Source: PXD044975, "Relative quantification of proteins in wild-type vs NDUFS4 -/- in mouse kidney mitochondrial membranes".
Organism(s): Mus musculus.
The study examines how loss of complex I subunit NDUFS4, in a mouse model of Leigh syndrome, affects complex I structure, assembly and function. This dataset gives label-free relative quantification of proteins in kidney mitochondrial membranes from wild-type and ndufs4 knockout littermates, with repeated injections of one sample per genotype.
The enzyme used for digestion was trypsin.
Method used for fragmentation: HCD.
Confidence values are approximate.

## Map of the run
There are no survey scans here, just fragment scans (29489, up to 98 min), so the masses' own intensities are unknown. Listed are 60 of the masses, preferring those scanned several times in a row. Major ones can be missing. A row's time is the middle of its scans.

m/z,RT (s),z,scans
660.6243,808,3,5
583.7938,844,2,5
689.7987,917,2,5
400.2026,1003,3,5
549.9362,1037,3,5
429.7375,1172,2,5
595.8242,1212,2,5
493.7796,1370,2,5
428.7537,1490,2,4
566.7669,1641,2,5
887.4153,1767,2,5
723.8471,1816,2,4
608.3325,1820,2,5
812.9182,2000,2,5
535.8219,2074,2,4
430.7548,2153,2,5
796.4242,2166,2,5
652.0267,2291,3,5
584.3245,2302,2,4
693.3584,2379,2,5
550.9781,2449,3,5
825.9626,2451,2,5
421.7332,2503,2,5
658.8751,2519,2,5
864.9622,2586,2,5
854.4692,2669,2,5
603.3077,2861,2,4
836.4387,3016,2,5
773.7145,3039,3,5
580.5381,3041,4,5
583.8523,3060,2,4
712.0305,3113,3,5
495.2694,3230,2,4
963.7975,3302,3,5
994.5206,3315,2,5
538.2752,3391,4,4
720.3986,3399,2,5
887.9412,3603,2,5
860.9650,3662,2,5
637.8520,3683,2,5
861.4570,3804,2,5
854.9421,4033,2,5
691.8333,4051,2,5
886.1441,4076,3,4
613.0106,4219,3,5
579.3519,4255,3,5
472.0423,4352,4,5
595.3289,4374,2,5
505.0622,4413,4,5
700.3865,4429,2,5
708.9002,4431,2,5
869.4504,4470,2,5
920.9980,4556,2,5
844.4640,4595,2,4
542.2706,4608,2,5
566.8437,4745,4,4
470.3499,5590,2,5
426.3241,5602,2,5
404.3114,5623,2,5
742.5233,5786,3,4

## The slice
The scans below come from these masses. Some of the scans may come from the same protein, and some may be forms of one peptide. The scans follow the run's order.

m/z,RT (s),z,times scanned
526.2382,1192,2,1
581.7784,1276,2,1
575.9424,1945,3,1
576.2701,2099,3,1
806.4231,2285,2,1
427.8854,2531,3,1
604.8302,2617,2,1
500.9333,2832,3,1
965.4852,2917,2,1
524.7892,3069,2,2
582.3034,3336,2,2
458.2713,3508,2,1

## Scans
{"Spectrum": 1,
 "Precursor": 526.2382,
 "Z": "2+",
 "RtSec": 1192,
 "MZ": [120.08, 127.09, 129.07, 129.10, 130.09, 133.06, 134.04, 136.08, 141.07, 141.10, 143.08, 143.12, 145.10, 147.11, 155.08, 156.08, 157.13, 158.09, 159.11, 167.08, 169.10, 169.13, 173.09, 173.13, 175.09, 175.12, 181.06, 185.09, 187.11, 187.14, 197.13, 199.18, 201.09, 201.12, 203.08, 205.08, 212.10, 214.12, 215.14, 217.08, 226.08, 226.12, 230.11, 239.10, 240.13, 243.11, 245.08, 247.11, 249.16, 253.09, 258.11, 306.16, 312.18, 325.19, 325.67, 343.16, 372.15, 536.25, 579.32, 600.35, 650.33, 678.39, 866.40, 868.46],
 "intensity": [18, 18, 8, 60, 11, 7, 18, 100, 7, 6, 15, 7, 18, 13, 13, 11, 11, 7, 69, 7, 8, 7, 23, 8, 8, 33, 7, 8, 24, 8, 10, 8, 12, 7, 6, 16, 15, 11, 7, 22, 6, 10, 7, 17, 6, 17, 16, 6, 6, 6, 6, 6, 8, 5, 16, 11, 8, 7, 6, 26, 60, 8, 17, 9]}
Matches:
* DEATVTEMR: strong, 90%
Fragment ions: 175.12 y1 +R, 306.16 y2 +M, 536.25 y4 +TE, 245.08 b2 +DE, 158.09 y1-NH3, 217.08 a2

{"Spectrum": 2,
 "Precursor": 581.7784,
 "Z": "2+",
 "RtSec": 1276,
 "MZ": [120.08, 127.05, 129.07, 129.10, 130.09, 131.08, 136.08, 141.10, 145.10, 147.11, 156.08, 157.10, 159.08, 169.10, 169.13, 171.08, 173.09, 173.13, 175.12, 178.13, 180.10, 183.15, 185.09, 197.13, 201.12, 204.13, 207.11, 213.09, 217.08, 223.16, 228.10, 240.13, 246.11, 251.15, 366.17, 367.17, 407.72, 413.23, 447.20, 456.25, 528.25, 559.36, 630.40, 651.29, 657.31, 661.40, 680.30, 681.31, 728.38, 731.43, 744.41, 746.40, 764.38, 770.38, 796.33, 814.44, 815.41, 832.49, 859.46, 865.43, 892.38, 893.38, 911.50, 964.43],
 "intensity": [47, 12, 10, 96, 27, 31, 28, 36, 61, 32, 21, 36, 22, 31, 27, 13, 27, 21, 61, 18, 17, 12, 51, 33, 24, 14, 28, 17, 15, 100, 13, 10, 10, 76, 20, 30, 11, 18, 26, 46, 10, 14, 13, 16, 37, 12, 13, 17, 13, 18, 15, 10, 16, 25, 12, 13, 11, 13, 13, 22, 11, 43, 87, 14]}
Matches:
* SASFLEDTHR: moderate, 80%
* something unlisted: very weak, 20%
Fragment ions: 175.12 y1 +R, 528.25 y4 +DTH, 770.38 y6 +LE, 159.08 b2 +SA, 246.11 b3 +S, 228.10 b3-H2O, 131.08 a2, 120.08 Imm-F

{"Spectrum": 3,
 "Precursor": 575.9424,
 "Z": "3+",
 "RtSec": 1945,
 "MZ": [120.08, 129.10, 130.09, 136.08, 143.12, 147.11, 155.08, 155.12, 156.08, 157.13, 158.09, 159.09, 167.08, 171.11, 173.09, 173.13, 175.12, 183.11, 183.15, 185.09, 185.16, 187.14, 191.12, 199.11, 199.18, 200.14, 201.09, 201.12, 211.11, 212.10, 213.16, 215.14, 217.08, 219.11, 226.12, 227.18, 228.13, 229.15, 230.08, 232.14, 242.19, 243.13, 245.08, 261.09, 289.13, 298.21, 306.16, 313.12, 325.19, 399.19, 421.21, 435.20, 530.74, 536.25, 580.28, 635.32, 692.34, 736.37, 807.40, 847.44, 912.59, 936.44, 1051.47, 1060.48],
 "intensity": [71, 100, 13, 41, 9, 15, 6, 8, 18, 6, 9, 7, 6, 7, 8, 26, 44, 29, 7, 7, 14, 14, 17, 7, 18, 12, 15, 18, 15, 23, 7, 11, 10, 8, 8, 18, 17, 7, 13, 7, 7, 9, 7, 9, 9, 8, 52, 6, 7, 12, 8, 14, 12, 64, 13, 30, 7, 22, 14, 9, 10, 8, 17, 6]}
Compared with scan 1, this peptide measures about 674.34 Da heavier. Shared peaks include that scan's y1, y2 and y4.
Matches:
* LNDGFKDEATVTEMR: very strong, 99%
Fragment ions: 175.12 y1 +R, 306.16 y2 +M, 435.20 y3 +E, 536.25 y4 +T, 635.32 y5 +V, 736.37 y6 +T, 807.40 y7 +A, 936.44 y8 +E, 1051.47 y9 +D, 228.13 b2 +LN, 158.09 y1-NH3, 289.13 y2-NH3, 211.11 b2-NH3, 200.14 a2, 120.08 Imm-F

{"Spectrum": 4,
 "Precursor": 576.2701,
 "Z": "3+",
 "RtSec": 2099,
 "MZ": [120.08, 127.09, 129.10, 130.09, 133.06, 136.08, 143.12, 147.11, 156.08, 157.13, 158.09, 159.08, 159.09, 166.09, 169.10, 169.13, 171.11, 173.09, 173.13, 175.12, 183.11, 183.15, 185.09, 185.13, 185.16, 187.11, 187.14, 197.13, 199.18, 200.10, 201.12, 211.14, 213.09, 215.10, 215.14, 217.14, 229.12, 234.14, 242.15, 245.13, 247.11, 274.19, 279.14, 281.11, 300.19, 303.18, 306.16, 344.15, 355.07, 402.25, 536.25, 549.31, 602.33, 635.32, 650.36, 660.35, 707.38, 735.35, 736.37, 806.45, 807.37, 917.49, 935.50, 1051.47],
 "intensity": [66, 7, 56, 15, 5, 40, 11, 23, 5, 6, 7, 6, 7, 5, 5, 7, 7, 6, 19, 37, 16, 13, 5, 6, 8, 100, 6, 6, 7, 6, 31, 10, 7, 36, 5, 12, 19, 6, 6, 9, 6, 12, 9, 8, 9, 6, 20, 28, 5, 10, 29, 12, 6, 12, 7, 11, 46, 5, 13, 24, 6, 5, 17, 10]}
Against scan 3, the neutral mass is about 0.98 Da heavier. Shared peaks include scan 3's y1, y2, y4, y5, y6 and y9. Moved by the same mass: that scan's b2 to 229.12.
Matches:
* LN(deam)DGFKDEATVTEMR: very strong, 98%
Fragment ions: 175.12 y1 +R, 306.16 y2 +M, 536.25 y4 +TE, 635.32 y5 +V, 736.37 y6 +T, 1051.47 y9 +DEA, 807.37 y14^2, 229.12 b2 +LN(deam), 344.15 b3 +D, 158.09 y1-NH3, 201.12 a2, 120.08 Imm-F

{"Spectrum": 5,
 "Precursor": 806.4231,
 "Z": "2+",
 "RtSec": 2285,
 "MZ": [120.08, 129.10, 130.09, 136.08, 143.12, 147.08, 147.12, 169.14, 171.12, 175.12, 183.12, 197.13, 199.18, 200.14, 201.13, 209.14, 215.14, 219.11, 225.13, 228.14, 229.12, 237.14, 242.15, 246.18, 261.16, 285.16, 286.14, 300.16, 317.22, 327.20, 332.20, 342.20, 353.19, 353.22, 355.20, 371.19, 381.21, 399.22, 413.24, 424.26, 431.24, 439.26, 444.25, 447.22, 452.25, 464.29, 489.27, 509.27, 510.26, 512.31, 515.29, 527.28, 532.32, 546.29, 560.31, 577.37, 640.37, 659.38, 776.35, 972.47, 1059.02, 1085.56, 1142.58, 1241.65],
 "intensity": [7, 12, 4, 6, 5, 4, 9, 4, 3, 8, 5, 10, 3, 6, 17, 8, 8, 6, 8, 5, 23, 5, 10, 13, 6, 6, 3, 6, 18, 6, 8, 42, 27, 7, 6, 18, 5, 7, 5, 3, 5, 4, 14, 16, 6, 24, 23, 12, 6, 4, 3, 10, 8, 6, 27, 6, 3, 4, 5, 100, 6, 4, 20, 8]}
Matches:
* ELQVGIPVTDEAGQR: very strong, 99%
Fragment ions: 175.12 y1 +R, 431.24 y4 +AGQ, 776.35 y7 +TDE, 972.47 y9 +PV, 1085.56 y10 +I, 1142.58 y11 +G, 1241.65 y12 +V, 371.19 b3 +ELQ, 527.28 b5 +VG, 640.37 b6 +I, 225.13 b2-H2O, 353.19 b3-H2O, 452.25 b4-H2O, 509.27 b5-H2O, 510.26 b5-NH3, 215.14 a2, 285.16 internal-QVG

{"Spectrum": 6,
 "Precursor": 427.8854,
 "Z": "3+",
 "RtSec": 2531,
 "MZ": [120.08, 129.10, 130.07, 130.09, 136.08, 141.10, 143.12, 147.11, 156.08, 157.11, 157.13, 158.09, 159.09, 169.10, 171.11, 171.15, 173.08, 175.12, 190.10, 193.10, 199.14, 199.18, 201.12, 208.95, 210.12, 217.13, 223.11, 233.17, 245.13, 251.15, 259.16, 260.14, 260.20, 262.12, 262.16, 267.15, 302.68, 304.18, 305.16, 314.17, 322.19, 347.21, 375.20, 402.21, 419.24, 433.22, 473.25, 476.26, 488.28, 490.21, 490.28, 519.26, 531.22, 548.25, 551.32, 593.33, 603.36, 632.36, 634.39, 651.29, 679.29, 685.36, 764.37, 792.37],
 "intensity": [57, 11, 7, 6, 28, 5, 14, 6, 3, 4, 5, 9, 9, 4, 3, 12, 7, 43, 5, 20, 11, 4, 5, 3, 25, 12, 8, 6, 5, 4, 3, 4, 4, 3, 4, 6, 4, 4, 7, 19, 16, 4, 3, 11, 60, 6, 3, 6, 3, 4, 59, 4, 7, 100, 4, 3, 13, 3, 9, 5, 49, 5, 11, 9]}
Matches:
* RFEDMIAPFR: very strong, 99%
Fragment ions: 175.12 y1 +R, 322.19 y2 +F, 419.24 y3 +P, 210.12 y3^2, 490.28 y4 +A, 603.36 y5 +I, 304.18 b2 +RF, 433.22 b3 +E, 548.25 b4 +D, 679.29 b5 +M, 792.37 b6 +I, 157.11 y1-H2O, 158.09 y1-NH3, 305.16 y2-NH3, 402.21 y3-NH3, 473.25 y4-NH3, 531.22 b4-NH3, 651.29 a5, 764.37 a6, 141.10 internal-AP-CO, 169.10 internal-AP, 217.13 internal-PF-CO, 245.13 internal-PF, 120.08 Imm-F

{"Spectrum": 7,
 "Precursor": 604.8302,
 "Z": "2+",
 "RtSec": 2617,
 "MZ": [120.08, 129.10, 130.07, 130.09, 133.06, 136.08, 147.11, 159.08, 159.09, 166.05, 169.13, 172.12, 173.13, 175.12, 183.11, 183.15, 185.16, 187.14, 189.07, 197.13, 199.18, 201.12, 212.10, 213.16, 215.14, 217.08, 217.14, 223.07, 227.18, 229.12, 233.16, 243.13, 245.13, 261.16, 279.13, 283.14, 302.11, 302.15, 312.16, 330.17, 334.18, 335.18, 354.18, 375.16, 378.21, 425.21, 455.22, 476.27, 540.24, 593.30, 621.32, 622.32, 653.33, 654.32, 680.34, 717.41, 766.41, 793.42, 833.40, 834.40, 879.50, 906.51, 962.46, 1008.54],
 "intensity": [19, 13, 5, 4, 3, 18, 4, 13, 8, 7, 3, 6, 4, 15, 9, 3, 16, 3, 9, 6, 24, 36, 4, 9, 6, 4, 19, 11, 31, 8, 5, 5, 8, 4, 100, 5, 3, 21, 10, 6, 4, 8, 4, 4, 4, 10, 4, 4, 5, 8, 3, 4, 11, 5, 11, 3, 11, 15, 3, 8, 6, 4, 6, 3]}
Matches:
* LSEILLDYSR: very strong, 99%
Fragment ions: 175.12 y1 +R, 425.21 y3 +YS, 540.24 y4 +D, 653.33 y5 +L, 766.41 y6 +L, 879.50 y7 +I, 1008.54 y8 +E, 201.12 b2 +LS, 330.17 b3 +E, 183.11 b2-H2O, 312.16 b3-H2O, 173.13 a2, 136.08 Imm-Y

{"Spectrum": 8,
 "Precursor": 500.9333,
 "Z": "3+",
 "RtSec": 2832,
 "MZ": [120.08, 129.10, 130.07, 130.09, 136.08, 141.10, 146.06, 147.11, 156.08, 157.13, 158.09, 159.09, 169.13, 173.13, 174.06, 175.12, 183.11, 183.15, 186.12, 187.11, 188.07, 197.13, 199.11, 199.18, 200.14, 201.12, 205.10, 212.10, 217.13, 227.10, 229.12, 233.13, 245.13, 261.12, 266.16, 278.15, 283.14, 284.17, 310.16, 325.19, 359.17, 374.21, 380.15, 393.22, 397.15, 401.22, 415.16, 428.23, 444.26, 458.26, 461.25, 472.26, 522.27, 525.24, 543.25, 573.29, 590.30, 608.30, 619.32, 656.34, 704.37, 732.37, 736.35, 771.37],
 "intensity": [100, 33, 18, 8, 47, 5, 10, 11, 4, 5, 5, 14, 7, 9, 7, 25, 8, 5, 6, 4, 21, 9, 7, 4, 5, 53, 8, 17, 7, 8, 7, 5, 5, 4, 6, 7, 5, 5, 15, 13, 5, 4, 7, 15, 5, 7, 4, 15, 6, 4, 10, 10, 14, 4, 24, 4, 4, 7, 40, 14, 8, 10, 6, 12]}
Matches:
* FPNLPYLIDGSHK: very strong, 99%
Fragment ions: 147.11 y1 +K, 284.17 y2 +H, 428.23 y4 +GS, 543.25 y5 +D, 656.34 y6 +I, 245.13 b2 +FP, 359.17 b3 +N, 472.26 b4 +L, 732.37 b6 +PY, 129.10 y1-H2O, 130.09 y1-NH3, 266.16 y2-H2O, 525.24 y5-H2O, 217.13 a2, 444.26 a4, 325.19 internal-PNL, 374.21 internal-LPY, 397.15 internal-DGSH, 120.08 Imm-F, 136.08 Imm-Y

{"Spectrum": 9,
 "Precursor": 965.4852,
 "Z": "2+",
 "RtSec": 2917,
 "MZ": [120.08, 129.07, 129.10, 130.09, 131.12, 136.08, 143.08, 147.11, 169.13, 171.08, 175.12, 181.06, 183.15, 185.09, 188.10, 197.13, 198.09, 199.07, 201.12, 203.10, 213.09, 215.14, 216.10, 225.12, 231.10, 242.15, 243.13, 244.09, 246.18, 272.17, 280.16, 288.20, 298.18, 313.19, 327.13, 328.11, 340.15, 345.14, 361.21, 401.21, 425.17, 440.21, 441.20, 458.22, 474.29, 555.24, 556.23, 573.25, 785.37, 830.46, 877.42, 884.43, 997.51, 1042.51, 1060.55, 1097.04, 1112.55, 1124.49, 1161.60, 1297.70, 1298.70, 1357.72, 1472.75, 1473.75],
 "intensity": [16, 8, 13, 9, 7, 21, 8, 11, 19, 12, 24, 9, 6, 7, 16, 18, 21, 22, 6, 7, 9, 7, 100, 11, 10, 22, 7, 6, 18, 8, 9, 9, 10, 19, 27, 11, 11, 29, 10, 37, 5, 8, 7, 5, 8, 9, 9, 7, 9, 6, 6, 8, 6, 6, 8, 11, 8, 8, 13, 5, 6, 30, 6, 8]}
Matches:
* NTELDPVTTEEQVLDVK: very strong, 99%
Fragment ions: 147.11 y1 +K, 246.18 y2 +V, 361.21 y3 +D, 474.29 y4 +L, 830.46 y7 +EQV, 1060.55 y9 +TE, 1161.60 y10 +T, 1357.72 y12 +PV, 1472.75 y13 +D, 216.10 b2 +NT, 345.14 b3 +E, 458.22 b4 +L, 573.25 b5 +D, 129.10 y1-H2O, 130.09 y1-NH3, 198.09 b2-H2O, 199.07 b2-NH3, 327.13 b3-H2O, 328.11 b3-NH3, 440.21 b4-H2O, 441.20 b4-NH3, 555.24 b5-H2O, 556.23 b5-NH3, 188.10 a2, 169.13 internal-PV-CO, 185.09 internal-DP-CO, 197.13 internal-PV, 201.12 internal-VT, 203.10 internal-TT, 213.09 internal-DP, 215.14 internal-EL-CO, 225.12 internal-EL-H2O, 231.10 internal-TE, 243.13 internal-EL, 280.16 internal-PVT-H2O, 298.18 internal-PVT, 1473.75 y13 M+1

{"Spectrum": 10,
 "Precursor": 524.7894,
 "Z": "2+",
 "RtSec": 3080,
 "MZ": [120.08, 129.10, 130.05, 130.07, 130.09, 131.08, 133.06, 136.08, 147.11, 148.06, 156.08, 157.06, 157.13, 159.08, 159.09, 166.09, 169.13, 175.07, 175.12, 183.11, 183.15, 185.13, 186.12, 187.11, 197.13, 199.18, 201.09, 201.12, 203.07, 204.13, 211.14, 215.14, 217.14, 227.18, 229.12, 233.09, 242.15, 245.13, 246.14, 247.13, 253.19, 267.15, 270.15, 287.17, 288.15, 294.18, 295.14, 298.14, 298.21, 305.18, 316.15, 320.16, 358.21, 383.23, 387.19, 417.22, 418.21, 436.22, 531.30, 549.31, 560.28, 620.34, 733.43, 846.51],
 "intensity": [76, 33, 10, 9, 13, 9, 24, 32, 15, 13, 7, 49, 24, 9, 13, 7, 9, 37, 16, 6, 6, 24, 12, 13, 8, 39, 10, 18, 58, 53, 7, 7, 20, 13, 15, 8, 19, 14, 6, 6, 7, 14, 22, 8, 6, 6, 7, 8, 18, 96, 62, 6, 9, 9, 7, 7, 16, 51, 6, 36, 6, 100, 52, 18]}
Matches:
* SDLLALMTGK: very strong, 99%
Fragment ions: 147.11 y1 +K, 204.13 y2 +G, 305.18 y3 +T, 436.22 y4 +M, 549.31 y5 +L, 620.34 y6 +A, 733.43 y7 +L, 846.51 y8 +L, 203.07 b2 +SD, 316.15 b3 +L, 129.10 y1-H2O, 130.09 y1-NH3, 186.12 y2-H2O, 187.11 y2-NH3, 287.17 y3-H2O, 418.21 y4-H2O, 531.30 y5-H2O, 358.21 y7-H2O^2, 298.14 b3-H2O, 175.07 a2, 288.15 a3, 131.08 internal-TG-CO, 157.13 internal-LA-CO, 159.08 internal-TG, 185.13 internal-LA, 199.18 internal-LL-CO, 201.12 internal-DL-CO, 217.14 internal-LM-CO, 227.18 internal-LL, 229.12 internal-DL, 233.09 internal-MT, 245.13 internal-LM, 298.21 internal-LLA, 417.22 internal-ALMT

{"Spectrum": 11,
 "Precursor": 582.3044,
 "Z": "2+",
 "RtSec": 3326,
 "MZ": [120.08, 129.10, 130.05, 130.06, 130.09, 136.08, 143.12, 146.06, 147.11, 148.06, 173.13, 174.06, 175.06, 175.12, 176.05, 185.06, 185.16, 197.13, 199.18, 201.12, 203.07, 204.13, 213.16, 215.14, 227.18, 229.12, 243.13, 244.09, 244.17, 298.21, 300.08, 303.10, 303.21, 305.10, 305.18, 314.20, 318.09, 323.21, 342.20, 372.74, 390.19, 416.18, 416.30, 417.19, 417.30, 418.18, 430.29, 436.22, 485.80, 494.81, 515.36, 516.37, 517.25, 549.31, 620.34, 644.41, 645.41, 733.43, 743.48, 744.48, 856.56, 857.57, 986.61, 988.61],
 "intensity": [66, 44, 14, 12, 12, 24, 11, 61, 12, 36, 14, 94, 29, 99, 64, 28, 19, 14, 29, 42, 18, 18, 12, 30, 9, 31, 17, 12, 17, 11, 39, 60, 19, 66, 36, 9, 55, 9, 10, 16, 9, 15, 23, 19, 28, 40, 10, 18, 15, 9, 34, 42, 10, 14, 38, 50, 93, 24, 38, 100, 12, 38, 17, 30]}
Relative to scan 10, the neutral mass is about 115.03 Da heavier. Recurring here: scan 10's y1, y2, y3, y4, y5, y6 and y7. Moved by the same mass: scan 10's b2 to 318.09 (b3 here).
Matches:
* DSDLLALMTGK: very strong, 99%
Fragment ions: 147.11 y1 +K, 204.13 y2 +G, 305.18 y3 +T, 436.22 y4 +M, 549.31 y5 +L, 620.34 y6 +A, 733.43 y7 +L, 203.07 b2 +DS, 318.09 b3 +D, 129.10 y1-H2O, 130.09 y1-NH3, 185.06 b2-H2O, 300.08 b3-H2O

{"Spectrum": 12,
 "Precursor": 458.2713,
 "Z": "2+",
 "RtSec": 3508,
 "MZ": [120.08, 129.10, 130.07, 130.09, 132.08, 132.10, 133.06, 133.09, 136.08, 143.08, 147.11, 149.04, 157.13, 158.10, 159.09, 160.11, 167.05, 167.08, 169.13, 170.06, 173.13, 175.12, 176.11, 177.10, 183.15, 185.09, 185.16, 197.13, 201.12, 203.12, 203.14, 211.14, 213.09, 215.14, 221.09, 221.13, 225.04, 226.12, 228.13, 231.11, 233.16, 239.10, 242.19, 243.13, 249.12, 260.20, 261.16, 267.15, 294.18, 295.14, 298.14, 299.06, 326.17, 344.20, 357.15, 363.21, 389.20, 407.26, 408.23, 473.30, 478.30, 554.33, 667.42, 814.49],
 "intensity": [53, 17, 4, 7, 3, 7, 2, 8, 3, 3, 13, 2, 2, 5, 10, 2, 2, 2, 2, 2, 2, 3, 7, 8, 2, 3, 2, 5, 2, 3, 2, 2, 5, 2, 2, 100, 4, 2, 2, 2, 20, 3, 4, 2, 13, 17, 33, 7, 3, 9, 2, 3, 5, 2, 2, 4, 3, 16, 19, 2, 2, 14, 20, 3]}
Matches:
* TFLFFLK: very strong, 99%
Fragment ions: 147.11 y1 +K, 260.20 y2 +L, 407.26 y3 +F, 554.33 y4 +F, 667.42 y5 +L, 814.49 y6 +F, 249.12 b2 +TF, 129.10 y1-H2O, 130.09 y1-NH3, 242.19 y2-H2O, 231.11 b2-H2O, 344.20 b3-H2O, 221.13 a2, 233.16 internal-FL-CO, 261.16 internal-FL, 267.15 internal-FF-CO, 295.14 internal-FF, 408.23 internal-FLF, 120.08 Imm-F

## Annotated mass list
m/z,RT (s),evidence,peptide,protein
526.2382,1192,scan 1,DEATVTEMR,Slc12a3
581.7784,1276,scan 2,SASFLEDTHR (uncertain),"Mfn2, if the peptide is right"
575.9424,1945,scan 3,LNDGFKDEATVTEMR,Slc12a3
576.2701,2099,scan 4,LN(deam)DGFKDEATVTEMR,Slc12a3
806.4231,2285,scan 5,ELQVGIPVTDEAGQR,Sfxn3
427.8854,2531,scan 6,RFEDMIAPFR,Slc12a3
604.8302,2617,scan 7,LSEILLDYSR,Slc12a3
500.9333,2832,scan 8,FPNLPYLIDGSHK,Gstm1 (or a close relative)
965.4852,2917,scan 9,NTELDPVTTEEQVLDVK,Mfn2
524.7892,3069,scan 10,SDLLALMTGK,Scp2
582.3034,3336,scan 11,DSDLLALMTGK,Scp2
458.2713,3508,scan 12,TFLFFLK,Clcnkb

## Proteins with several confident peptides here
- Scans 1, 3, 4, 6 and 7: 4 peptides of Solute carrier family 12 member 3 (Slc12a3, P59158). These scans cover residues 891-915 and 940-949 of its 1002 residues.
- Scans 10 and 11: 2 peptides of Sterol carrier protein 2 (Scp2, P32020). These scans cover residues 501-511 of its 547 residues.